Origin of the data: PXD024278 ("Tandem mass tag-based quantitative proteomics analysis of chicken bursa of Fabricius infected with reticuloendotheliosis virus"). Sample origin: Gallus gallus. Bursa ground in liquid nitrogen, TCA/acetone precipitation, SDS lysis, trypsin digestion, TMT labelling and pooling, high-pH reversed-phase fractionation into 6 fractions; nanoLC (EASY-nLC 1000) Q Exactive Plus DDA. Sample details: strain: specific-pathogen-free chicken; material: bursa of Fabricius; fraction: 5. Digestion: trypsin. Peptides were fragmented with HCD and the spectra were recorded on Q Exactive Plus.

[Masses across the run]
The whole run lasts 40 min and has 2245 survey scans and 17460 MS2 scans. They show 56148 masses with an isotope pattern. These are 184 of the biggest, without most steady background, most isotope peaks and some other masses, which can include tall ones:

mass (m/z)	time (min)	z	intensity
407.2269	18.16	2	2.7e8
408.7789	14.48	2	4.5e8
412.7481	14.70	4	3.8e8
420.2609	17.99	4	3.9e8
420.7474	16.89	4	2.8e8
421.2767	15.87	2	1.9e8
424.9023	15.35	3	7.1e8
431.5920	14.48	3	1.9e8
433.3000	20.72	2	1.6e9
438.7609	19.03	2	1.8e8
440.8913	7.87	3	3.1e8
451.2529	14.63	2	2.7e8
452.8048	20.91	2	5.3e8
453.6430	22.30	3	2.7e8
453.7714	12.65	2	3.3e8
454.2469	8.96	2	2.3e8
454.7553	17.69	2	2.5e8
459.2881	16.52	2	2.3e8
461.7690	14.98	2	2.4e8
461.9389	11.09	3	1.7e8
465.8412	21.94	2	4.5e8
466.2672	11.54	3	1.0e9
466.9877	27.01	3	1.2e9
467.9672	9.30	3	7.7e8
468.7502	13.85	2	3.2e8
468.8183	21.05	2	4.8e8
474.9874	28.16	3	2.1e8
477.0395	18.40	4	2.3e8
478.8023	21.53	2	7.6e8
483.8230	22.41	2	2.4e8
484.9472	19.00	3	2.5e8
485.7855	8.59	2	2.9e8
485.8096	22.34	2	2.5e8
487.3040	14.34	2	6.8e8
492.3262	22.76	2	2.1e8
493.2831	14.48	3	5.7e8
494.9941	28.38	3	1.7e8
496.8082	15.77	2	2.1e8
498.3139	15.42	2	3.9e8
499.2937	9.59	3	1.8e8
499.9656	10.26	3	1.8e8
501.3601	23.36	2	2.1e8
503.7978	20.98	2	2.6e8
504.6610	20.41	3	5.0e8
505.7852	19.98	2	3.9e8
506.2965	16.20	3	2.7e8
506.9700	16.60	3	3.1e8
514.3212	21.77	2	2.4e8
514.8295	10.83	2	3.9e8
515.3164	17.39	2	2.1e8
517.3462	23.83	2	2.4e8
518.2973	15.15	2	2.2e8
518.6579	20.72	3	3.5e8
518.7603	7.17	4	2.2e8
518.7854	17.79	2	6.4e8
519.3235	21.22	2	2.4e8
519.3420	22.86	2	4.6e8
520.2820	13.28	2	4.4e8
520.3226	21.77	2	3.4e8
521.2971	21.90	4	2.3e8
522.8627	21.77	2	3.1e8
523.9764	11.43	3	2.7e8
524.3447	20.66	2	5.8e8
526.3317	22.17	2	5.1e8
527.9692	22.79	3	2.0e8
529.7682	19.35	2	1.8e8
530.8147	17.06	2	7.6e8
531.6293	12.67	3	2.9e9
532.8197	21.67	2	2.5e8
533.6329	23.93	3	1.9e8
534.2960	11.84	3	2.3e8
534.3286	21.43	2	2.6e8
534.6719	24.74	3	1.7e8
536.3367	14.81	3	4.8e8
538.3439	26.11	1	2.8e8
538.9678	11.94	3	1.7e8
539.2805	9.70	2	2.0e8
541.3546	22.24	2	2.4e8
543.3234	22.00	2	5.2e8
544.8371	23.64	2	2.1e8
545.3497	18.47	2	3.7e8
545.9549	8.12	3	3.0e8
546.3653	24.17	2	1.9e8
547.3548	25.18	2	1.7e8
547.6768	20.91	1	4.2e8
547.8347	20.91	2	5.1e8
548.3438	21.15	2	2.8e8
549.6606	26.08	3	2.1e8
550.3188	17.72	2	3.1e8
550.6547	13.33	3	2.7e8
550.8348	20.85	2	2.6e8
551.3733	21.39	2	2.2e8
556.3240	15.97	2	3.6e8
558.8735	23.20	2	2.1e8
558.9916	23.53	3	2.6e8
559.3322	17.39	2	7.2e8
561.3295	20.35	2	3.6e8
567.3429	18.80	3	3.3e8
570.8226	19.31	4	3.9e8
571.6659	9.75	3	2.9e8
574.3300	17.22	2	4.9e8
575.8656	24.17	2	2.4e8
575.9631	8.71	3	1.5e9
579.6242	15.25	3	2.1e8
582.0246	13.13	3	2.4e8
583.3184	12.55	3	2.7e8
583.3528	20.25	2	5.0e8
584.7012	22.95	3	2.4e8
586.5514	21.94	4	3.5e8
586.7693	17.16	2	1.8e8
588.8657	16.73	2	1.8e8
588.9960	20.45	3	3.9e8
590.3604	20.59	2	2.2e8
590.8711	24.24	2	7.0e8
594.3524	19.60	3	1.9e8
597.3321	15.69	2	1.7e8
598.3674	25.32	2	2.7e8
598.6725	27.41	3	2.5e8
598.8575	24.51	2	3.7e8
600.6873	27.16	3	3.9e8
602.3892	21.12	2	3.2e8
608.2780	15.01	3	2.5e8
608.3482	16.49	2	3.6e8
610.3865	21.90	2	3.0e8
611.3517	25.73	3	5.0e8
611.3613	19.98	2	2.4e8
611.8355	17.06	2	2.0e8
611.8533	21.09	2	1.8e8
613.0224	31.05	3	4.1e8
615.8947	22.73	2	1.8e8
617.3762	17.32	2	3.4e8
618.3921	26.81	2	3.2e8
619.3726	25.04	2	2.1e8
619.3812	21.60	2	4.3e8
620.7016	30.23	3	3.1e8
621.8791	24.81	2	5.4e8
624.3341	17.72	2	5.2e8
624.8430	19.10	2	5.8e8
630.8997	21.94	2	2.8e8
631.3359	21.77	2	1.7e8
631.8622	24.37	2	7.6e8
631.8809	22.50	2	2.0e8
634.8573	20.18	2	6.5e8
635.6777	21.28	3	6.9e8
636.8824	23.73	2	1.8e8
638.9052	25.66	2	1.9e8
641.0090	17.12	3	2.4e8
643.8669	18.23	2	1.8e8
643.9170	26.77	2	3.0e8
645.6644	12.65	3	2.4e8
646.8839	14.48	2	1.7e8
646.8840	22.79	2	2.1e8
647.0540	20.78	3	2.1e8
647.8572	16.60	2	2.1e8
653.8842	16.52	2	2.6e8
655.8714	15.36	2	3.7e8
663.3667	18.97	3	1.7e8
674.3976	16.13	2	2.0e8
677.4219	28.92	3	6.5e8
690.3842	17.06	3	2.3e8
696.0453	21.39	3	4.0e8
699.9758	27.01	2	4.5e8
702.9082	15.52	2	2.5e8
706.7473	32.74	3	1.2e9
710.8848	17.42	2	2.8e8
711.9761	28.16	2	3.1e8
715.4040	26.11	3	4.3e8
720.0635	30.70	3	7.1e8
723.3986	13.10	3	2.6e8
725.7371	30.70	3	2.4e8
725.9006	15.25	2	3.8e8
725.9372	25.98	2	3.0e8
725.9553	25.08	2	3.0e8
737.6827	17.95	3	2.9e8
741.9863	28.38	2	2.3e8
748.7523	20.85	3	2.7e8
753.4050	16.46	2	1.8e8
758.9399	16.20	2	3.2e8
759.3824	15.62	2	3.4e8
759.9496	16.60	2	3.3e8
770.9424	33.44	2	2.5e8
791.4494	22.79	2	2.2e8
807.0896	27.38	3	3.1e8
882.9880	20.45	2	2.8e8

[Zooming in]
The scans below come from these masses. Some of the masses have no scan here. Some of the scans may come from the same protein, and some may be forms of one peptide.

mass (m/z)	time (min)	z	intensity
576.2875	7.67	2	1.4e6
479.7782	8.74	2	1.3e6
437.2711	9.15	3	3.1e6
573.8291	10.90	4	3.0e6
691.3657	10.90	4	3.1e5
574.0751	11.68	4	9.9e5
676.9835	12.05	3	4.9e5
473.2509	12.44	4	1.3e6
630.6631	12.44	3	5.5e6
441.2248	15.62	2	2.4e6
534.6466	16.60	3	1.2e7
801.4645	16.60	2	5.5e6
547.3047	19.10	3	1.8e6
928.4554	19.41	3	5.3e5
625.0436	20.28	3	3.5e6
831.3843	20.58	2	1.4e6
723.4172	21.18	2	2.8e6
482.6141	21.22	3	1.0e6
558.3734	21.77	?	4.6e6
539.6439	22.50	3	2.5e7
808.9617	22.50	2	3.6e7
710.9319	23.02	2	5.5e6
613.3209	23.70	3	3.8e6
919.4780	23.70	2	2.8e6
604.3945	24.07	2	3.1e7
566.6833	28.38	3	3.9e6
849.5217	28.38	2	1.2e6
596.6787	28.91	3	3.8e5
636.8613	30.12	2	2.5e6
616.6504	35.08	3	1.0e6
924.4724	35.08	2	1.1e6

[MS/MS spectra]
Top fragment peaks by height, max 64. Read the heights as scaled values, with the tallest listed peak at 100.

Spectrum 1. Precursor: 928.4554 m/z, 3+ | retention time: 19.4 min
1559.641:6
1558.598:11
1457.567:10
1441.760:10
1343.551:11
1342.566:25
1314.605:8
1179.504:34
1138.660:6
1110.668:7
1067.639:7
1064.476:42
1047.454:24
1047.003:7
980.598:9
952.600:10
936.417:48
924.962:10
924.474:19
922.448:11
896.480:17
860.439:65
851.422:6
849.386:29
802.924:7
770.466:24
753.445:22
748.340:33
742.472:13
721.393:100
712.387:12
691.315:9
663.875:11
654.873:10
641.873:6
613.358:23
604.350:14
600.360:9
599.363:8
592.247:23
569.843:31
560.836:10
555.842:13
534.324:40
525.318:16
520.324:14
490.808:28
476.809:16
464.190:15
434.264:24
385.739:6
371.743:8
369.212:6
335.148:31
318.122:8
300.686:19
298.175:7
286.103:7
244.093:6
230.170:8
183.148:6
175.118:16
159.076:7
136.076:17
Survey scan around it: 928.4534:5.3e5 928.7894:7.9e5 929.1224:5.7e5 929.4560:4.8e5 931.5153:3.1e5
Peak identities: 175.118 = y1 +R; 335.148 = y2 +C(cam); 464.190 = y3 +E; 592.247 = y4 +Q; 691.315 = y5 +V; 748.340 = y6 +G; 849.386 = y7 +T; 936.417 = y8 +S; 1064.476 = y9 +Q; 1179.504 = y10 +D; 1342.566 = y11 +Y; 600.360 = b3 +(tmt)-VRD; 300.686 = b3²⁺; 770.466 = b5 +GL; 385.739 = b5²⁺; 434.264 = b6²⁺ +P; 980.598 = b7 +L; 490.808 = b7²⁺; 1067.639 = b8 +S; 534.324 = b8²⁺; 1138.660 = b9 +A; 569.843 = b9²⁺; 613.358 = b10²⁺ +S; 663.875 = b11²⁺ +T; 1441.760 = b12 +D; 721.393 = b12²⁺; 802.924 = b13²⁺ +Y; 860.439 = b14²⁺ +D; 924.474 = b15²⁺ +Q; 1047.003 = b18²⁺ +STG; 318.122 = y2-NH3; 1047.454 = y9-NH3; 753.445 = b5-NH3; 525.318 = b8-H2O²⁺; 560.836 = b9-H2O²⁺; 604.350 = b10-H2O²⁺; 654.873 = b11-H2O²⁺; 712.387 = b12-H2O²⁺; 851.422 = b14-H2O²⁺; 742.472 = a5; 922.448 = p-H2O³⁺; 159.076 = int(SA); 244.093 = int(DQ); 298.175 = int(PLS); 369.212 = int(PLSA); 136.076 = imm. Y; 230.170 = tag ion
Rank 1: (tmt)-VRDGLPLSASTDYDQSTGVQEC(cam)R
Estimated probability: 0.99

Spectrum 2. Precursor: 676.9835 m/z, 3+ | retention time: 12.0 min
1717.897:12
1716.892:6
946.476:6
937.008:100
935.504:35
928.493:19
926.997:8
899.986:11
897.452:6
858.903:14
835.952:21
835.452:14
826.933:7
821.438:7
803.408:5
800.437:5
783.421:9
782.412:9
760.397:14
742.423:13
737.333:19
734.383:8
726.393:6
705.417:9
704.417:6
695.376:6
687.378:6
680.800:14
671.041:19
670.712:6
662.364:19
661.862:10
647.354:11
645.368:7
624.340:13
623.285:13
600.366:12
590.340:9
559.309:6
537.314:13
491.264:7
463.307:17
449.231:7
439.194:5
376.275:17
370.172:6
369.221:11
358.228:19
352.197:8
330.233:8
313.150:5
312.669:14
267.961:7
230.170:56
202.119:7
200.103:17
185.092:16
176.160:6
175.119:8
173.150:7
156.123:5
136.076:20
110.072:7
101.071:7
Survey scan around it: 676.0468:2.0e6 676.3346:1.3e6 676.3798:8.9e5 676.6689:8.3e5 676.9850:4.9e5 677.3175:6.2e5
Peak identities: 376.275 = y1 +K(tmt); 463.307 = y2 +S; 600.366 = y3 +H; 760.397 = y4 +C(cam); 897.452 = y5 +H; 449.231 = y5²⁺; 623.285 = y8²⁺ +C(cam)ST; 680.800 = y9²⁺ +D; 858.903 = y13²⁺; 185.092 = b2 +(ac)-AA; 313.150 = b3 +Q; 370.172 = b4 +G; 439.194 = b5-H2O; 101.071 = imm. Q; 110.072 = imm. H; 230.170 = tag ion
Rank 1: (ac)-AAQGSVLDC(cam)STHC(cam)HSK(tmt)
Estimated probability: 0.99
Likely also present: (tmt)-SSSVGSSSSSYSASPAPPR (3+, m/z 676.33): 175.119 = y1; 369.221 = y3; 491.264 = b3; 537.314 = y5; 647.354 = b5; 734.383 = b6; 782.412 = y8

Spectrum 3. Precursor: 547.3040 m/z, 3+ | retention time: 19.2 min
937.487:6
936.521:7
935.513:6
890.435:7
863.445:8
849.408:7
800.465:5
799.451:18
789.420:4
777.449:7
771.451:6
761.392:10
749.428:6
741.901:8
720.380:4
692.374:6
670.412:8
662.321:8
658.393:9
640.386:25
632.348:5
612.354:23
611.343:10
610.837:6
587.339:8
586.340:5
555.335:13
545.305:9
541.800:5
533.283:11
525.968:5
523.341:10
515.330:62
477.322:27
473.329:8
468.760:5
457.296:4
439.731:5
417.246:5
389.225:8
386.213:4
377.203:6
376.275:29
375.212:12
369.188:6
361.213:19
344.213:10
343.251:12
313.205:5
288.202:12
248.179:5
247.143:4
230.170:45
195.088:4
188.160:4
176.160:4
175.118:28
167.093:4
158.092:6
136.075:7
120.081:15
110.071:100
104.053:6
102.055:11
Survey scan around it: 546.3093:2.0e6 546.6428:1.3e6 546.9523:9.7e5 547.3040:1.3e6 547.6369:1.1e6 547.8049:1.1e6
Peak identities: 376.275 = y1 +K(tmt); 477.322 = y2 +T; 640.386 = y3 +Y; 777.449 = y4 +H; 389.225 = y4²⁺; 632.348 = y8²⁺; 377.203 = b1 +(tmt)-M(ox); 587.339 = b3 +PL; 863.445 = b5 +FE; 523.341 = b3-CH4SO; 670.412 = b4-CH4SO; 799.451 = b5-CH4SO; 525.968 = p-CH4SO³⁺; 102.055 = imm. E; 104.053 = imm. M; 110.071 = imm. H; 120.081 = imm. F; 136.075 = imm. Y; 230.170 = tag ion
Rank 1: (tmt)-M(ox)PLFEHYTK(tmt)
Estimated probability: 0.98

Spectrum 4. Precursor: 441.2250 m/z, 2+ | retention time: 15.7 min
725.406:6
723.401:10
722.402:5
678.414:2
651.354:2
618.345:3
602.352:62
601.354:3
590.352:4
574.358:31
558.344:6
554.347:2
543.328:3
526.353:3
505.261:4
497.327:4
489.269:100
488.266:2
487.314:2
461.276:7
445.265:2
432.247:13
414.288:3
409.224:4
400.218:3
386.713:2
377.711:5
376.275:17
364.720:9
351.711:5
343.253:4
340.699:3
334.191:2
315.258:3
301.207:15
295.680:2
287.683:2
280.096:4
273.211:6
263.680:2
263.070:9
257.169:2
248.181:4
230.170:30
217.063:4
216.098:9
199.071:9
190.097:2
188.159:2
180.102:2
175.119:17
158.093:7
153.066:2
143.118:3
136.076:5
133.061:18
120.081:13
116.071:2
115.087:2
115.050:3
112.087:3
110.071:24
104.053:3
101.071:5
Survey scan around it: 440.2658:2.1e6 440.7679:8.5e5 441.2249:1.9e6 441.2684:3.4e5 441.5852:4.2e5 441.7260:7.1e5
Peak identities: none made
Rank 1: none found

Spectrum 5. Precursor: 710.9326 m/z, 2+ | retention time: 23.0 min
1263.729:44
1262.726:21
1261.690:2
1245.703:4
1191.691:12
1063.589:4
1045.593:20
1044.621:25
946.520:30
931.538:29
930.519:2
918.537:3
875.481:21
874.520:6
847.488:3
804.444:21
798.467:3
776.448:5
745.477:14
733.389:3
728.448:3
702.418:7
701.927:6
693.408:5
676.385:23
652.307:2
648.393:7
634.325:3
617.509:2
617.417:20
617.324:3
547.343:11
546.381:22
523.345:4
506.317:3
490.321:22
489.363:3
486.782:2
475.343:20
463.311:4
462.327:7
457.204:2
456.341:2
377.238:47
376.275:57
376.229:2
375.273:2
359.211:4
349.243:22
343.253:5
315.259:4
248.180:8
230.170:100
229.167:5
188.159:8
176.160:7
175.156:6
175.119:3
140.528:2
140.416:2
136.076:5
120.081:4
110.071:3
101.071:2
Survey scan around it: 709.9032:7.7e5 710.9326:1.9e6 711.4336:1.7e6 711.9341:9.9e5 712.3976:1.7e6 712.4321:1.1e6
Peak identities: 376.275 = y1 +K(tmt); 475.343 = y2 +V; 546.381 = y3 +A; 617.417 = y4 +A; 745.477 = y5 +Q; 874.520 = y6 +E; 931.538 = y7 +G; 1044.621 = y8 +L; 377.238 = b1 +(tmt)-F; 490.321 = b2 +L; 547.343 = b3 +G; 676.385 = b4 +E; 804.444 = b5 +Q; 875.481 = b6 +A; 946.520 = b7 +A; 1045.593 = b8 +V; 728.448 = y5-NH3; 349.243 = a1; 462.327 = a2; 648.393 = a4; 776.448 = a5; 847.488 = a6; 701.927 = p-H2O²⁺; 702.418 = p-NH3²⁺; 101.071 = imm. Q; 120.081 = imm. F; 230.170 = tag ion
Rank 1: (tmt)-FLGEQAAVK(tmt)
Estimated probability: 0.99

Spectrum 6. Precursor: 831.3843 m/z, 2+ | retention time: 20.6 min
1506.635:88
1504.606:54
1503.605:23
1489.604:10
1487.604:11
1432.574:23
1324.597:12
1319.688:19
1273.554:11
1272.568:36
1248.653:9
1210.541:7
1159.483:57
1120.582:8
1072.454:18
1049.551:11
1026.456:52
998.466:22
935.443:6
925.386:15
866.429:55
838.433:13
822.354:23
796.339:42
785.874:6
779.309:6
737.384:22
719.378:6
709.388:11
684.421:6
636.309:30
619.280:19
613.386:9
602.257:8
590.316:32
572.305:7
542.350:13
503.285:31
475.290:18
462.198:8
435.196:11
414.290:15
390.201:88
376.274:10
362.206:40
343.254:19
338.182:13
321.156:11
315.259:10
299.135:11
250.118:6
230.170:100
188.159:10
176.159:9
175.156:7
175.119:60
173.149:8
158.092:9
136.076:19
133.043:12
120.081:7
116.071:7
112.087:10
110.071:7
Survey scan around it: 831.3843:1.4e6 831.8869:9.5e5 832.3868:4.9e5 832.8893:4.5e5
Peak identities: 175.119 = y1 +R; 338.182 = y2 +Y; 636.309 = y5 +PSN; 796.339 = y6 +C(cam); 925.386 = y7 +E; 1072.454 = y8 +F; 1159.483 = y9 +S; 1272.568 = y10 +L; 390.201 = b1 +(tmt)-C(cam); 503.285 = b2 +L; 590.316 = b3 +S; 737.384 = b4 +F; 866.429 = b5 +E; 1026.456 = b6 +C(cam); 1210.541 = b8 +PS; 1324.597 = b9 +N; 158.092 = y1-NH3; 321.156 = y2-NH3; 435.196 = y3-NH3; 619.280 = y5-NH3; 779.309 = y6-NH3; 572.305 = b3-H2O; 719.378 = b4-H2O; 362.206 = a1; 475.290 = a2; 709.388 = a4; 838.433 = a5; 998.466 = a6; 299.135 = int(PSN); 462.198 = int(PSNY); 112.087 = imm. R-NH3; 120.081 = imm. F; 133.043 = imm. C(cam); 136.076 = imm. Y; 230.170 = tag ion
Rank 1: (tmt)-C(cam)LSFEC(cam)PSNYR
Estimated probability: 0.99

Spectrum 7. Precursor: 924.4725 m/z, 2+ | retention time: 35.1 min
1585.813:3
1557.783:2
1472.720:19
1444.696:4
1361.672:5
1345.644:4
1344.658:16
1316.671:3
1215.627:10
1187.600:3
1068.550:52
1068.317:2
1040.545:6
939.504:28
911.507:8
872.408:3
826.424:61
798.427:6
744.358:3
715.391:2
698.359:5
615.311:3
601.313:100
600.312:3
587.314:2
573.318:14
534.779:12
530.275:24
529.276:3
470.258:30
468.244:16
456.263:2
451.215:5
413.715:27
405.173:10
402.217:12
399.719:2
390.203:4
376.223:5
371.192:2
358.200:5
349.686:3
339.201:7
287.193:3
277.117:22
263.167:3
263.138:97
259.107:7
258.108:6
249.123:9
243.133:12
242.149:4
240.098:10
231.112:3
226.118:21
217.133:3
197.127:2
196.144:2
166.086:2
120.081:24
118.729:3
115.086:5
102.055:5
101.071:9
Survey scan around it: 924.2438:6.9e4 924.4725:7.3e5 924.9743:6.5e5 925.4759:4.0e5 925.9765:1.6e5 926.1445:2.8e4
Peak identities: 166.086 = y1 +F; 263.138 = y2 +P; 376.223 = y3 +L; 287.193 = b1 +(tmt)-G; 402.217 = b2 +D; 530.275 = b3 +Q; 601.313 = b4 +A; 698.359 = b5 +P; 826.424 = b6 +Q; 939.504 = b7 +L; 1068.550 = b8 +E; 1215.627 = b9 +F; 1344.658 = b10 +E; 1472.720 = b11 +Q; 1585.813 = b12 +L; 615.311 = y5-H2O; 573.318 = a4; 798.427 = a6; 911.507 = a7; 1316.671 = a10; 226.118 = int(PQ); 240.098 = int(EQ-H2O); 242.149 = int(QL); 243.133 = int(LE); 249.123 = int(EF-CO); 258.108 = int(EQ); 259.107 = int(EF-H2O); 277.117 = int(EF); 339.201 = int(PQL); 371.192 = int(QLE); 390.203 = int(LEF); 405.173 = int(FEQ); 468.244 = int(PQLE); 744.358 = int(PQLEFE); 101.071 = imm. Q; 102.055 = imm. E; 120.081 = imm. F
Rank 1: (tmt)-GDQAPQLEFEQLPF
Estimated probability: 0.99

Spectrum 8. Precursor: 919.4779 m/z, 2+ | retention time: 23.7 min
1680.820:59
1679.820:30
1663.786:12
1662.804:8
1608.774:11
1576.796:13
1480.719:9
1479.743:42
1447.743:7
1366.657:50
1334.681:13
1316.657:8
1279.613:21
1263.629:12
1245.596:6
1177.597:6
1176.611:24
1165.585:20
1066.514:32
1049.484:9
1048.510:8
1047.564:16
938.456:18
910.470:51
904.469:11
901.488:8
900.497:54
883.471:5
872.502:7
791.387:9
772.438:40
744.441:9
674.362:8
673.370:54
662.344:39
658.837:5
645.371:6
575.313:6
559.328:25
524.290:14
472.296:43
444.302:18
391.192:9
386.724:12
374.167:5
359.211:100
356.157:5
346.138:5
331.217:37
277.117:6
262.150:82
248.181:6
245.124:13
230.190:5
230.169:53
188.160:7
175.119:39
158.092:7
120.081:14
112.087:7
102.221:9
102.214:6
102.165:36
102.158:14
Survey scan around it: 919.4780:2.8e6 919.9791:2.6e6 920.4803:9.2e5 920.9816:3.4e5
Peak identities: 175.119 = y1 +R; 262.150 = y2 +S; 391.192 = y3 +E; 575.313 = y5 +AI; 662.344 = y6 +S; 791.387 = y7 +E; 938.456 = y8 +F; 1066.514 = y9 +Q; 1165.585 = y10 +V; 1279.613 = y11 +N; 1366.657 = y12 +S; 1479.743 = y13 +I; 359.211 = b1 +(tmt)-E; 472.296 = b2 +I; 559.328 = b3 +S; 673.370 = b4 +N; 772.438 = b5 +V; 900.497 = b6 +Q; 1047.564 = b7 +F; 1176.611 = b8 +E; 1263.629 = b9 +S; 1334.681 = b10 +A; 1576.796 = b12 +IE; 158.092 = y1-NH3; 245.124 = y2-NH3; 374.167 = y3-NH3; 1048.510 = y9-H2O; 1049.484 = y9-NH3; 883.471 = b6-NH3; 1316.657 = b10-H2O; 331.217 = a1; 444.302 = a2; 645.371 = a4; 744.441 = a5; 872.502 = a6; 910.470 = p-H2O²⁺; 277.117 = int(FE); 112.087 = imm. R-NH3; 120.081 = imm. F; 230.169 = tag ion
Rank 1: (tmt)-EISNVQFESAIESR
Estimated probability: 0.99

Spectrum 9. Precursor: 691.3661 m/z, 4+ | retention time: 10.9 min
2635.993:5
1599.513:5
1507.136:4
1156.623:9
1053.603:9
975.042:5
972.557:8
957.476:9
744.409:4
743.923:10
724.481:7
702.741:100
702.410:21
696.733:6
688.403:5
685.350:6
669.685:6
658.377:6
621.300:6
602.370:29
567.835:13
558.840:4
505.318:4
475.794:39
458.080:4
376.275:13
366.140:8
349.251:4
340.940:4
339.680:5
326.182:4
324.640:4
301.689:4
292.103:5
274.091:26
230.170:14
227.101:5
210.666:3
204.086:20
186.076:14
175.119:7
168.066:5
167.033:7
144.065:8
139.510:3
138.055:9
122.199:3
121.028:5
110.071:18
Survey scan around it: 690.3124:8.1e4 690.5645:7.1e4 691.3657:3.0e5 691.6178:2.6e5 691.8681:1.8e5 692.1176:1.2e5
Peak identities: 376.275 = y1 +K(tmt); 505.318 = y2 +E; 602.370 = y3 +P; 301.689 = y3²⁺; 972.557 = y7; 724.481 = b2 +(tmt)-K(tmt)H; 475.794 = b4²⁺ +PE; 567.835 = b6²⁺ +PS; 702.410 = b9²⁺ +PTA; 658.377 = b8-NH3²⁺; 743.923 = b10-H2O²⁺; 744.409 = b10-NH3²⁺; 138.055 = HexNAc fragment oxonium; 144.065 = HexNAc fragment oxonium; 168.066 = HexNAc-2H2O oxonium; 186.076 = HexNAc-H2O oxonium; 204.086 = HexNAc oxonium; 274.091 = NeuAc-H2O oxonium; 292.103 = NeuAc oxonium; 366.140 = HexHexNAc oxonium; 702.741 = Y0³⁺; 1053.603 = Y0²⁺; 227.101 = int(PE); 110.071 = imm. H; 230.170 = tag ion
Rank 1: (tmt)-K(tmt)HPEPSPTATPEK(tmt) with O-linked sugar of composition HexNAc1Hex1NeuAc1 (+656.228 Da); the site is not settled
Estimated probability: 0.90

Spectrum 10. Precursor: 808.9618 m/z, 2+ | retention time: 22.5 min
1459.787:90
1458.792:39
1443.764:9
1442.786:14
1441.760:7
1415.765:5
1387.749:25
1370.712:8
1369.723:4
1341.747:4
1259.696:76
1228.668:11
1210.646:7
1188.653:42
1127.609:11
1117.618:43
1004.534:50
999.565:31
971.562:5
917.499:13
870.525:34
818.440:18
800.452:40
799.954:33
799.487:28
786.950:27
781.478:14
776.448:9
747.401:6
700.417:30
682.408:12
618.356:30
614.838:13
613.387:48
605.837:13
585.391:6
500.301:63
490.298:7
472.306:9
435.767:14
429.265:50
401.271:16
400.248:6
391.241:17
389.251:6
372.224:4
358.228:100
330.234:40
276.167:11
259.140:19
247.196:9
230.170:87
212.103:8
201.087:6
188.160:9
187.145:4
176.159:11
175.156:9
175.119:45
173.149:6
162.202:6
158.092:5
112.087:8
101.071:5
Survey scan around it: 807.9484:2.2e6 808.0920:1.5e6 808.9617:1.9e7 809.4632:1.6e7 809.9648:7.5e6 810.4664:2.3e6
Peak identities: 175.119 = y1 +R; 276.167 = y2 +T; 389.251 = y3 +I; 490.298 = y4 +T; 618.356 = y5 +Q; 747.401 = y6 +E; 818.440 = y7 +A; 917.499 = y8 +V; 1004.534 = y9 +S; 1117.618 = y10 +L; 1188.653 = y11 +A; 1259.696 = y12 +A; 358.228 = b1 +(tmt)-Q; 429.265 = b2 +A; 500.301 = b3 +A; 613.387 = b4 +L; 700.417 = b5 +S; 799.487 = b6 +V; 870.525 = b7 +A; 999.565 = b8 +E; 1228.668 = b10 +QT; 1341.747 = b11 +I; 158.092 = y1-NH3; 259.140 = y2-NH3; 372.224 = y3-NH3; 682.408 = b5-H2O; 781.478 = b6-H2O; 330.234 = a1; 401.271 = a2; 472.306 = a3; 585.391 = a4; 799.954 = p-H2O²⁺; 800.452 = p-NH3²⁺; 201.087 = int(AE); 101.071 = imm. Q; 112.087 = imm. R-NH3; 230.170 = tag ion
Rank 1: (tmt)-QAALSVAEQTITR
Estimated probability: 0.99

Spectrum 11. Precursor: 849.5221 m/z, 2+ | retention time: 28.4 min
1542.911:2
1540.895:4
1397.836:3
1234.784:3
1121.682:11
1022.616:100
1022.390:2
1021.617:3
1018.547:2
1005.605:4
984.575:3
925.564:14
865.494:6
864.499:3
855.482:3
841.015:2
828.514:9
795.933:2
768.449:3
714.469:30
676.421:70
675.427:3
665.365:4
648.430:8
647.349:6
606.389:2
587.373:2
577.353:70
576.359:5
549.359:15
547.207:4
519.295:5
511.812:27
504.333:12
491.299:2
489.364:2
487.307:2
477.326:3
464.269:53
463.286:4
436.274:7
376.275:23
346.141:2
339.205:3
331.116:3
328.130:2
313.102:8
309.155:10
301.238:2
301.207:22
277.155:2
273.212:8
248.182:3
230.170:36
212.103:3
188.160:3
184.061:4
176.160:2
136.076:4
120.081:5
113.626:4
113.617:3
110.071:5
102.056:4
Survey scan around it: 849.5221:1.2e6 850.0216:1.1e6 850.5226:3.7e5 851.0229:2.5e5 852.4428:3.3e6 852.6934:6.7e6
Peak identities: 376.275 = y1 +K(tmt); 504.333 = y2 +Q; 714.469 = y4 +PL; 828.514 = y5 +N; 925.564 = y6 +P; 463.286 = y6²⁺; 1022.616 = y7 +P; 511.812 = y7²⁺; 1121.682 = y8 +V; 1397.836 = y10 +YI; 301.207 = b1 +(tmt)-A; 464.269 = b2 +Y; 577.353 = b3 +I; 676.421 = b4 +V; 984.575 = b7 +PPN; 487.307 = y2-NH3; 273.212 = a1; 436.274 = a2; 549.359 = a3; 648.430 = a4; 212.103 = int(PN); 277.155 = int(YI); 309.155 = int(PPN); 339.205 = int(PLQ); 519.295 = int(PPNPL); 647.349 = int(PPNPLQ); 136.076 = imm. Y; 230.170 = tag ion
Rank 1: (tmt)-AYIVPPNPLQK(tmt)
Estimated probability: 0.99

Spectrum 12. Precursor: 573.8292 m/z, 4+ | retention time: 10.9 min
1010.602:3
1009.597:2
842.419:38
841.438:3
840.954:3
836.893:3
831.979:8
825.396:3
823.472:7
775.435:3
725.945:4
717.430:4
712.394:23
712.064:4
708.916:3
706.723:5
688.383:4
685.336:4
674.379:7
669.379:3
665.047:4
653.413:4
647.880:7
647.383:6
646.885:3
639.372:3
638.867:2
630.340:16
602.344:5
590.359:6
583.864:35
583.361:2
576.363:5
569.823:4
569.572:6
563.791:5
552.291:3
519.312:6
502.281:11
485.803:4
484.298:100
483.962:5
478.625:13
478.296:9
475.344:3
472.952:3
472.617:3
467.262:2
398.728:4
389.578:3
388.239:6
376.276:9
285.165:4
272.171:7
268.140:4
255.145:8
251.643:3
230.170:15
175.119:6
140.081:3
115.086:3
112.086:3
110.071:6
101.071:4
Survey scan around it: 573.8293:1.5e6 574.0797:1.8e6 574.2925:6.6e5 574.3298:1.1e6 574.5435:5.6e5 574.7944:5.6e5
Peak identities: 175.119 = y1 +R; 272.171 = y2 +P; 485.803 = y6²⁺; 583.864 = y8²⁺ +PV; 389.578 = y8³⁺; 725.945 = y10²⁺ +QR; 484.298 = y10³⁺; 831.979 = y12²⁺ +PD; 669.379 = y15³⁺ +TNQ; 388.239 = b2 +(tmt)-GT; 502.281 = b3 +N; 630.340 = b4 +Q; 842.419 = b6 +PD; 563.791 = b8²⁺ +QR; 674.379 = b14³⁺; 255.145 = y2-NH3; 717.430 = y10-NH3²⁺; 823.472 = y12-NH3²⁺; 825.396 = b6-NH3; 602.344 = a4; 569.572 = p-NH3⁴⁺; 285.165 = int(QR); 101.071 = imm. Q; 112.086 = imm. R-NH3; 230.170 = tag ion; 569.823 = p-NH3⁴⁺+i
Rank 1: (tmt)-GTNQPDQRPVLNNK(tmt)PR
Estimated probability: 0.99

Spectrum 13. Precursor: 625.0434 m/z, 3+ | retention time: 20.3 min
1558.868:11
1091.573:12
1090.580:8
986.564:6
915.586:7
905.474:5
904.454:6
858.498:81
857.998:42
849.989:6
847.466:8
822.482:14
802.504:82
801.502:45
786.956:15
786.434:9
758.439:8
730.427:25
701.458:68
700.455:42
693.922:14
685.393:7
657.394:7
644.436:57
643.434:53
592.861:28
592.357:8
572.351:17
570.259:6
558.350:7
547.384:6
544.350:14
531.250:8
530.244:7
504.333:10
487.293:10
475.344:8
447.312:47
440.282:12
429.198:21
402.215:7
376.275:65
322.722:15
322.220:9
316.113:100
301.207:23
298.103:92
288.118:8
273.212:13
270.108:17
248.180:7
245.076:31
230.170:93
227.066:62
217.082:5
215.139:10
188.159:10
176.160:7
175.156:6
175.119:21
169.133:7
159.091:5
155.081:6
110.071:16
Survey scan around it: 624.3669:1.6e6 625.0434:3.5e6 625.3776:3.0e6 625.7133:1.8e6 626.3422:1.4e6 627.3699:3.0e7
Peak identities: 376.275 = y1 +K(tmt); 504.333 = y2 +Q; 730.427 = y4 +PE; 544.350 = y5²⁺ +K(tmt); 693.922 = y8²⁺ +GLE; 786.956 = y9²⁺ +W; 301.207 = b1 +(tmt)-A; 487.293 = b2 +W; 657.394 = b4 +GL; 786.434 = b5 +E; 572.351 = b6²⁺ +K(tmt); 685.393 = b8²⁺ +PE; 273.212 = a1; 758.439 = a5; 159.091 = imm. W; 230.170 = tag ion
Rank 1: (tmt)-AWGLEK(tmt)PEQK(tmt)
Estimated probability: 0.99

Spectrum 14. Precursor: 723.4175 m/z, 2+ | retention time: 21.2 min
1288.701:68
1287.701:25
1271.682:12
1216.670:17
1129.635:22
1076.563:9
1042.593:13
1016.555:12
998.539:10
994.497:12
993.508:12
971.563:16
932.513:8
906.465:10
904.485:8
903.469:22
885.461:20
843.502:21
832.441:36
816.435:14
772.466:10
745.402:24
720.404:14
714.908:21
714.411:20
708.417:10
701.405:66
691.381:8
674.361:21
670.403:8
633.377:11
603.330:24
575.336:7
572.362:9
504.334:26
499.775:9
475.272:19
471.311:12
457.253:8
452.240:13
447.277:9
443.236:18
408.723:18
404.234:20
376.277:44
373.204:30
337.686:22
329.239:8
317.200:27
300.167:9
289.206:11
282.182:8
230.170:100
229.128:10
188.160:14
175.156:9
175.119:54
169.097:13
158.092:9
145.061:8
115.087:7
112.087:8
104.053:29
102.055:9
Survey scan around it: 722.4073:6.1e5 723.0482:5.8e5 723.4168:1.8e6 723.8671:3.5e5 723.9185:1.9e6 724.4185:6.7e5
Peak identities: 175.119 = y1 +R; 772.466 = y8; 843.502 = y9 +A; 971.563 = y10 +Q; 1042.593 = y11 +A; 317.200 = b1 +(tmt)-S; 404.234 = b2 +S; 475.272 = b3 +A; 603.330 = b4 +Q; 674.361 = b5 +A; 745.402 = b6 +A; 816.435 = b7 +A; 903.469 = b8 +S; 1016.555 = b9 +L; 1129.635 = b10 +L; 158.092 = y1-NH3; 229.128 = y2-NH3; 300.167 = y3-NH3; 457.253 = b3-H2O; 885.461 = b8-H2O; 998.539 = b9-H2O; 289.206 = a1; 447.277 = a3; 575.336 = a4; 714.411 = p-H2O²⁺; 714.908 = p-NH3²⁺; 112.087 = imm. R-NH3; 230.170 = tag ion
Rank 1: (tmt)-SSAQAAASLLAAR
Estimated probability: 0.99

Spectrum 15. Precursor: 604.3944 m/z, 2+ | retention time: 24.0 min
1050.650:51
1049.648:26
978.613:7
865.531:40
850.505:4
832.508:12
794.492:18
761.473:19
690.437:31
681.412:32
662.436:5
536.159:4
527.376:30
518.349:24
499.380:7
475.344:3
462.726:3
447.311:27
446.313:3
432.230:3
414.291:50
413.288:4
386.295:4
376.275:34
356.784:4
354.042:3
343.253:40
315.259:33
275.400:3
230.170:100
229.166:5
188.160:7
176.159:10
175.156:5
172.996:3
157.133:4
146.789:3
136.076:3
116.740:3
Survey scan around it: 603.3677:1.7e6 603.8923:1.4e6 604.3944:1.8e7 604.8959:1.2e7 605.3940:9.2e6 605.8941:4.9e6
Peak identities: 376.275 = y1 +K(tmt); 447.311 = y2 +A; 518.349 = y3 +A; 681.412 = y4 +Y; 794.492 = y5 +L; 865.531 = y6 +A; 343.253 = b1 +(tmt)-I; 414.291 = b2 +A; 527.376 = b3 +L; 690.437 = b4 +Y; 761.473 = b5 +A; 832.508 = b6 +A; 315.259 = a1; 386.295 = a2; 499.380 = a3; 136.076 = imm. Y; 230.170 = tag ion
Rank 1: (tmt)-IALYAAK(tmt)
Estimated probability: 0.99

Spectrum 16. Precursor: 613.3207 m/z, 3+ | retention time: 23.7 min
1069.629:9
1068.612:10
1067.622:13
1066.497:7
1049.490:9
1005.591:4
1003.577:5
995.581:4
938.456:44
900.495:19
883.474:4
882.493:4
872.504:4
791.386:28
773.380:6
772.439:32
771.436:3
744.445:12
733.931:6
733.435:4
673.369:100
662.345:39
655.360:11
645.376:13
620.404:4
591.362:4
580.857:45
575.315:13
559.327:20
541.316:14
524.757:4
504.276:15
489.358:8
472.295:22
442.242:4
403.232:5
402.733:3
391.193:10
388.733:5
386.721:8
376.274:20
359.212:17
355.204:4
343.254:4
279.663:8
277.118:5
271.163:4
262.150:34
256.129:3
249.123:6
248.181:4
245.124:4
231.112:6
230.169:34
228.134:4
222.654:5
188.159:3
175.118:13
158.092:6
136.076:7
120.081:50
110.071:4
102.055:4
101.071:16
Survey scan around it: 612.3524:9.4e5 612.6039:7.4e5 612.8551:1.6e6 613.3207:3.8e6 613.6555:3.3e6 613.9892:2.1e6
Same neutral mass as scan 8, in a different charge state and at about the same time. Shared peaks include that scan's b6, y1, y2, y3, y5, y6, y7 and y8.
Peak identities: 175.118 = y1 +R; 262.150 = y2 +S; 391.193 = y3 +E; 504.276 = y4 +I; 575.315 = y5 +A; 662.345 = y6 +S; 791.386 = y7 +E; 938.456 = y8 +F; 359.212 = b1 +(tmt)-E; 472.295 = b2 +I; 559.327 = b3 +S; 673.369 = b4 +N; 772.439 = b5 +V; 900.495 = b6 +Q; 158.092 = y1-NH3; 245.124 = y2-NH3; 773.380 = y7-H2O; 1049.490 = y9-NH3; 524.757 = y9-H2O²⁺; 541.316 = b3-H2O; 655.360 = b4-H2O; 882.493 = b6-H2O; 883.474 = b6-NH3; 645.376 = a4; 744.445 = a5; 872.504 = a6; 228.134 = int(VQ); 249.123 = int(FE-CO); 277.118 = int(FE); 101.071 = imm. Q; 102.055 = imm. E; 120.081 = imm. F; 230.169 = tag ion
Rank 1: (tmt)-EISNVQFESAIESR
Estimated probability: 0.99

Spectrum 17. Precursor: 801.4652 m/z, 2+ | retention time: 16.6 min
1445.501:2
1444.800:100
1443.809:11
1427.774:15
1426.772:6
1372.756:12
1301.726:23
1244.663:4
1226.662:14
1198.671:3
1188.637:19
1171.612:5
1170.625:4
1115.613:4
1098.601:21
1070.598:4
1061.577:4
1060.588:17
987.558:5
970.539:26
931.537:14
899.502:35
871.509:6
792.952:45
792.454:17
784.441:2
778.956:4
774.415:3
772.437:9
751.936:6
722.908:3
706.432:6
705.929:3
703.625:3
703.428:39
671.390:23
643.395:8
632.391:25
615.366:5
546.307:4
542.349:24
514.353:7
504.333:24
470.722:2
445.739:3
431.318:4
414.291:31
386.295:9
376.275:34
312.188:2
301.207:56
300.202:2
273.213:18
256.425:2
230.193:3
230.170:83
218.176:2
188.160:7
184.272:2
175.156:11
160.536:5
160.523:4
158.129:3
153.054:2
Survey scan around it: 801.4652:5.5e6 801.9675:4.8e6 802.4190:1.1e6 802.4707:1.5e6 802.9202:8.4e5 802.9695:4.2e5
Peak identities: 376.275 = y1 +K(tmt); 504.333 = y2 +Q; 632.391 = y3 +Q; 703.428 = y4 +A; 931.537 = y6 +EV; 1060.588 = y7 +E; 1188.637 = y8 +Q; 1301.726 = y9 +L; 301.207 = b1 +(tmt)-A; 414.291 = b2 +L; 542.349 = b3 +Q; 671.390 = b4 +E; 899.502 = b6 +EV; 970.539 = b7 +A; 1098.601 = b8 +Q; 1226.662 = b9 +Q; 615.366 = y3-NH3; 1170.625 = y8-H2O; 1171.612 = y8-NH3; 273.213 = a1; 386.295 = a2; 514.353 = a3; 643.395 = a4; 871.509 = a6; 1070.598 = a8; 792.454 = p-H2O²⁺; 792.952 = p-NH3²⁺; 230.170 = tag ion
Rank 1: (tmt)-ALQEEVAQQK(tmt)
Estimated probability: 0.99

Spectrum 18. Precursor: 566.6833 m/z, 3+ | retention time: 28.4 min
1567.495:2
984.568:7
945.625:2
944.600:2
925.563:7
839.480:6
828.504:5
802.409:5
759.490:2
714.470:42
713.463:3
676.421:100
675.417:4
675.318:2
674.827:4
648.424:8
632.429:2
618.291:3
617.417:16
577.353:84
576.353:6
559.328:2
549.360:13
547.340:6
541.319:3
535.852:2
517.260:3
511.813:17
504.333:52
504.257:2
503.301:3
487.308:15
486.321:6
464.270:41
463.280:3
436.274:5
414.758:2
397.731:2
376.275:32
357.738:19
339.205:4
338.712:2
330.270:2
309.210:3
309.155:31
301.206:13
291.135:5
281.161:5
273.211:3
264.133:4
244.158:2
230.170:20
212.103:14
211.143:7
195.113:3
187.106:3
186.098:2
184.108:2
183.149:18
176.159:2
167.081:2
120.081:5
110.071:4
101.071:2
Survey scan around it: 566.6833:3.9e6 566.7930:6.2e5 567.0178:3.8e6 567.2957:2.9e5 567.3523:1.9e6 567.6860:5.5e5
The same neutral mass as scan 11, in a different charge state and at about the same time. The peaks in common include that scan's b4, b7, y1, y2, y4, y5, y6 and y7²⁺.
Peak identities: 376.275 = y1 +K(tmt); 504.333 = y2 +Q; 617.417 = y3 +L; 309.210 = y3²⁺; 714.470 = y4 +P; 357.738 = y4²⁺; 828.504 = y5 +N; 414.758 = y5²⁺; 925.563 = y6 +P; 511.813 = y7²⁺ +P; 301.206 = b1 +(tmt)-A; 464.270 = b2 +Y; 577.353 = b3 +I; 676.421 = b4 +V; 984.568 = b7 +PPN; 486.321 = y2-H2O; 487.308 = y2-NH3; 244.158 = y2-NH3²⁺; 503.301 = y7-NH3²⁺; 273.211 = a1; 436.274 = a2; 549.360 = a3; 648.424 = a4; 183.149 = int(PL-CO); 184.108 = int(PN-CO); 195.113 = int(PP); 211.143 = int(PL); 212.103 = int(PN); 309.155 = int(PPN); 101.071 = imm. Q; 230.170 = tag ion
Rank 1: (tmt)-AYIVPPNPLQK(tmt)
Estimated probability: 0.99

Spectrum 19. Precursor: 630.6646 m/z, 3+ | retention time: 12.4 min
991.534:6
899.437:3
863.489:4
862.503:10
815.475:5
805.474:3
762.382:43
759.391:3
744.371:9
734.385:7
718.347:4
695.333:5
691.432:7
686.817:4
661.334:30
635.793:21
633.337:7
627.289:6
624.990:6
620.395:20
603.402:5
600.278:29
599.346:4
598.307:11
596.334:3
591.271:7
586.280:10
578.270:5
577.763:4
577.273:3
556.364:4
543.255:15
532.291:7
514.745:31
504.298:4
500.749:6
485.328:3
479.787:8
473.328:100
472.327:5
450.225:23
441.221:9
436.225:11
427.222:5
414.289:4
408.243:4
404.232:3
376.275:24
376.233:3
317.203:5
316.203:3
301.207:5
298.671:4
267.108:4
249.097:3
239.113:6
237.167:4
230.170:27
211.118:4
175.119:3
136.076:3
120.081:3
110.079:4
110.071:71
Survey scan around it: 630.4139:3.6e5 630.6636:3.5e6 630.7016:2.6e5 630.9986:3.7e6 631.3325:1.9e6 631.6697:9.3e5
Peak identities: 376.275 = y1 +K(tmt); 473.328 = y2 +P; 237.167 = y2²⁺; 620.395 = y3 +F; 691.432 = y4 +A; 805.474 = y5 +N; 862.503 = y6 +G; 991.534 = y7 +E; 317.203 = b1 +(tmt)-S; 404.232 = b2 +S; 532.291 = b3 +Q; 661.334 = b4 +E; 762.382 = b5 +T; 899.437 = b6 +H; 450.225 = b6²⁺; 514.745 = b7²⁺ +E; 543.255 = b8²⁺ +G; 600.278 = b9²⁺ +N; 635.793 = b10²⁺ +A; 744.371 = b5-H2O; 441.221 = b6-H2O²⁺; 591.271 = b9-H2O²⁺; 627.289 = b10-NH3²⁺; 504.298 = a3; 633.337 = a4; 734.385 = a5; 624.990 = p-NH3³⁺; 211.118 = int(TH-CO); 239.113 = int(TH); 249.097 = int(HE-H2O); 267.108 = int(HE); 110.071 = imm. H; 120.081 = imm. F; 230.170 = tag ion
Rank 1: (tmt)-SSQETHEGNAFPK(tmt)
Estimated probability: 0.99

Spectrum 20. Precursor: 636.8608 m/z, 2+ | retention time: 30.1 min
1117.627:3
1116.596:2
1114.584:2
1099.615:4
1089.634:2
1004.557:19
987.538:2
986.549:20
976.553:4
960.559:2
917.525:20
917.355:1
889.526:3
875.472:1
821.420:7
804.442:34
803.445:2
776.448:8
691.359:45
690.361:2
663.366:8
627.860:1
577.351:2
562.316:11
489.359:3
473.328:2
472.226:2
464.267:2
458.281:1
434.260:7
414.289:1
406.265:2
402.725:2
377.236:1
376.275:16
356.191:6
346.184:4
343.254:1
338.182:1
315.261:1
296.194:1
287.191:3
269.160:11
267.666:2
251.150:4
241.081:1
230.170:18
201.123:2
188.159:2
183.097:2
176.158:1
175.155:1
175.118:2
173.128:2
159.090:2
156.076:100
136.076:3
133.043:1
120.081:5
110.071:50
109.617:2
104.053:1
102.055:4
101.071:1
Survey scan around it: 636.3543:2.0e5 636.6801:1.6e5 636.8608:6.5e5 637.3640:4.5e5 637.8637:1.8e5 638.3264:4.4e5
Peak identities: none made
Rank 1: unknown

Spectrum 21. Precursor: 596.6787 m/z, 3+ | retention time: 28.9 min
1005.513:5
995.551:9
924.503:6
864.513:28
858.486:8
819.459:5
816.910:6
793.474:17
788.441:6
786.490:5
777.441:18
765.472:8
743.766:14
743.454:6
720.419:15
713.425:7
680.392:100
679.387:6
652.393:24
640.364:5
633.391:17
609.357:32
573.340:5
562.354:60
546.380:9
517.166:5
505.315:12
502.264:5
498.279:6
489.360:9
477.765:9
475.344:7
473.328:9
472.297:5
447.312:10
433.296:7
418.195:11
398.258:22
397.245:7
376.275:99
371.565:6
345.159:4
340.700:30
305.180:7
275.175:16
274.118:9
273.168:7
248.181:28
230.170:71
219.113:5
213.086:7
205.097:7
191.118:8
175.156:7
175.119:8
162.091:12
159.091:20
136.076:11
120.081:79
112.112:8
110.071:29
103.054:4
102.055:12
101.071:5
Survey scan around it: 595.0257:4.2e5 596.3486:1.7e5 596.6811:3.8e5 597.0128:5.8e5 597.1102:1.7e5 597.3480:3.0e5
Peak identities: 376.275 = y1 +K(tmt); 562.354 = y2 +W; 633.391 = y3 +A; 720.419 = y4 +S; 777.441 = y5 +G; 995.551 = y7 +AF; 498.279 = y7²⁺; 398.258 = b2 +(tmt)-PA; 609.357 = b4 +PN; 680.392 = b5 +A; 793.474 = b6 +I; 864.513 = b7 +A; 273.168 = y2-NH3²⁺; 652.393 = a5; 191.118 = int(AF-CO); 205.097 = int(FG); 219.113 = int(AF); 120.081 = imm. F; 159.091 = imm. W; 230.170 = tag ion
Rank 1: (tmt)-PAPNAIAFGSAWK(tmt)
Estimated probability: 0.99

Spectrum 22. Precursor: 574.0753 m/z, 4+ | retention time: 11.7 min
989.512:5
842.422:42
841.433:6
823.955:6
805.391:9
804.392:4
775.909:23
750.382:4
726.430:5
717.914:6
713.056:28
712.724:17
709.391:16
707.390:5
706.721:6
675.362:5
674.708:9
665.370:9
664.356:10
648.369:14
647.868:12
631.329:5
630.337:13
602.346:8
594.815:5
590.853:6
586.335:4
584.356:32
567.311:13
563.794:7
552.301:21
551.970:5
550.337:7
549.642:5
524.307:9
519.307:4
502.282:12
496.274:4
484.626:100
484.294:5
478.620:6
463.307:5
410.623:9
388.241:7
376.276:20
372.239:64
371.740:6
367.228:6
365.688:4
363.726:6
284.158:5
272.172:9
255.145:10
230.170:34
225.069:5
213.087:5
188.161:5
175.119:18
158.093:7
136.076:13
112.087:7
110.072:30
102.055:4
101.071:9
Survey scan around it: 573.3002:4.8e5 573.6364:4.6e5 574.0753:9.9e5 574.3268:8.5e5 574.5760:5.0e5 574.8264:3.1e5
Relative to scan 12, this peptide measures about 0.98 Da heavier. Shared peaks include scan 12's b2, b3, b4, b6, b8²⁺, y1 and y2. Moved by the same mass, divided by the ion's charge: that scan's b14³⁺ to 674.708, y8²⁺ to 584.356, y10²⁺ to 726.430, y10³⁺ to 484.626.
Peak identities: 175.119 = y1 +R; 272.172 = y2 +P; 372.239 = y4²⁺ +NK(tmt); 584.356 = y8²⁺; 726.430 = y10²⁺ +QR; 484.626 = y10³⁺; 388.241 = b2 +(tmt)-GT; 502.282 = b3 +N; 630.337 = b4 +Q; 842.422 = b6 +PD; 563.794 = b8²⁺ +QR; 775.909 = b12²⁺; 674.708 = b14³⁺ +NK(tmt); 158.093 = y1-NH3; 255.145 = y2-NH3; 363.726 = y4-NH3²⁺; 823.955 = y12-NH3²⁺; 602.346 = a4; 213.087 = int(PD); 101.071 = imm. Q; 112.087 = imm. R-NH3; 230.170 = tag ion
Rank 1: (tmt)-GTNQPDQRPVLN(deam)NK(tmt)PR
Estimated probability: 0.98

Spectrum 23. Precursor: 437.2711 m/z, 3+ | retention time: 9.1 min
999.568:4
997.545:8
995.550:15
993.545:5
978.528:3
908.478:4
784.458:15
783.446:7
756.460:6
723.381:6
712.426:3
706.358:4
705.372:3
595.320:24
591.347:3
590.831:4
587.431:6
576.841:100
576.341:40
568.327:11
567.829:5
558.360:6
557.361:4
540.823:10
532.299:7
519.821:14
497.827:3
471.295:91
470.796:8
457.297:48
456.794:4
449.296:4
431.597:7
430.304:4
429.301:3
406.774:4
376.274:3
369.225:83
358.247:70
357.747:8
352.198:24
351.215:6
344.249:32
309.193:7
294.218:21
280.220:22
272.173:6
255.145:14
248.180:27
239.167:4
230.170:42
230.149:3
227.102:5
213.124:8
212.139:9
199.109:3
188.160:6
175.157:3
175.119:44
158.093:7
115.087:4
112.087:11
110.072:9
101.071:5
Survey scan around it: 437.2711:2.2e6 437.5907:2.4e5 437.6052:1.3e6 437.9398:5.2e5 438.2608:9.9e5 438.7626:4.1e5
Peak identities: 175.119 = y1 +R; 272.173 = y2 +P; 369.225 = y3 +P; 595.320 = y5 +PE; 723.381 = y6 +Q; 587.431 = b1 +(tmt)-K(tmt); 294.218 = b1²⁺; 358.247 = b2²⁺ +Q; 406.774 = b3²⁺ +P; 471.295 = b4²⁺ +E; 519.821 = b5²⁺ +P; 158.093 = y1-NH3; 255.145 = y2-NH3; 351.215 = y3-H2O; 352.198 = y3-NH3; 705.372 = y6-H2O; 706.358 = y6-NH3; 431.597 = p-NH3³⁺; 199.109 = int(PE-CO); 227.102 = int(PE); 101.071 = imm. Q; 112.087 = imm. R-NH3; 230.170 = tag ion
Rank 1: (tmt)-K(tmt)QPEPPR
Estimated probability: 0.99

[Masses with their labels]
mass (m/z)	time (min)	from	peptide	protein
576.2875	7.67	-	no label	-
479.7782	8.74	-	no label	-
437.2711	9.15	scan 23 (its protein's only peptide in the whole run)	(tmt)-K(tmt)QPEPPR	NOM1 (rests on one peptide)
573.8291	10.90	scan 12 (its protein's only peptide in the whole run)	(tmt)-GTNQPDQRPVLNNK(tmt)PR	TCF25 (rests on one peptide)
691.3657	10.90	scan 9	(tmt)-K(tmt)HPEPSPTATPEK(tmt) with O-linked sugar of composition HexNAc1Hex1NeuAc1 (+656.228 Da); the site is not settled	FBLN2
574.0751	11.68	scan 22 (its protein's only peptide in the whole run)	(tmt)-GTNQPDQRPVLN(deam)NK(tmt)PR	TCF25 (rests on one peptide)
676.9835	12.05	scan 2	(ac)-AAQGSVLDC(cam)STHC(cam)HSK(tmt)	BST2
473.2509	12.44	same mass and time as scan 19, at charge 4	(tmt)-SSQETHEGNAFPK(tmt)	FBLN2
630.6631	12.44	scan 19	(tmt)-SSQETHEGNAFPK(tmt)	FBLN2
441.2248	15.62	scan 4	no label	-
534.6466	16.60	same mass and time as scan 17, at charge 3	(tmt)-ALQEEVAQQK(tmt)	BST2
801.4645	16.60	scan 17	(tmt)-ALQEEVAQQK(tmt)	BST2
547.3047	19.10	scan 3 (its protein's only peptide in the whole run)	(tmt)-M(ox)PLFEHYTK(tmt)	LAP3 (rests on one peptide)
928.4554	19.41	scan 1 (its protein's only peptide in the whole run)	(tmt)-VRDGLPLSASTDYDQSTGVQEC(cam)R	SEC22A (rests on one peptide)
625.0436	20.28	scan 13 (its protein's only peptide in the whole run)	(tmt)-AWGLEK(tmt)PEQK(tmt)	BARD1 (rests on one peptide)
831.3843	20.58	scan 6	(tmt)-C(cam)LSFEC(cam)PSNYR	FBLN2
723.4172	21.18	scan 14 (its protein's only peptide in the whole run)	(tmt)-SSAQAAASLLAAR	CDKN2AIP (rests on one peptide)
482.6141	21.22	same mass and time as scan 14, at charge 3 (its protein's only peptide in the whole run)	(tmt)-SSAQAAASLLAAR	CDKN2AIP (rests on one peptide)
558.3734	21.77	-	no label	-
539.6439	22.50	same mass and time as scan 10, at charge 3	(tmt)-QAALSVAEQTITR	CAPG
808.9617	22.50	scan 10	(tmt)-QAALSVAEQTITR	CAPG
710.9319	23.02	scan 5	(tmt)-FLGEQAAVK(tmt)	TRAPPC12
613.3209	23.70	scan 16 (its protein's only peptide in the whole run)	(tmt)-EISNVQFESAIESR	APOOL (rests on one peptide)
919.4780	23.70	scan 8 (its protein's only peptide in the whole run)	(tmt)-EISNVQFESAIESR	APOOL (rests on one peptide)
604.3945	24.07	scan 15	(tmt)-IALYAAK(tmt)	AACS
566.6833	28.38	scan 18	(tmt)-AYIVPPNPLQK(tmt)	VWFD domain-containing protein (A0A8V0X6K1)
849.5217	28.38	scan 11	(tmt)-AYIVPPNPLQK(tmt)	VWFD domain-containing protein (A0A8V0X6K1)
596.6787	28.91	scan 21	(tmt)-PAPNAIAFGSAWK(tmt)	VWFD domain-containing protein (A0A8V0X6K1)
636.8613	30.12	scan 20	no label	-
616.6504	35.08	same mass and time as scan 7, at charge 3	(tmt)-GDQAPQLEFEQLPF	AACS
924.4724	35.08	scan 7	(tmt)-GDQAPQLEFEQLPF	AACS

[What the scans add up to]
- Scans 2 and 17: 2 peptides of Bone marrow stromal antigen 2 (BST2, A0A8V1AF40). These scans cover residues 2-17 and 165-174 of its 233 residues.
- Scans 6, 9 and 19: 3 peptides of Fibulin-2 (FBLN2, A0A8V1A9U7). These scans cover residues 384-396, 577-589 and 1063-1073 of its 1196 residues.
- Scans 7 and 15: 2 peptides of Acetoacetyl-CoA synthetase (AACS, Q5ZLG0). These scans cover residues 109-115 and 263-276 of its 667 residues.
- Scans 11, 18 and 21: 2 peptides of VWFD domain-containing protein (LOC429249, A0A8V0X6K1). These scans cover residues 241-251 and 1376-1388 of its 2964 residues.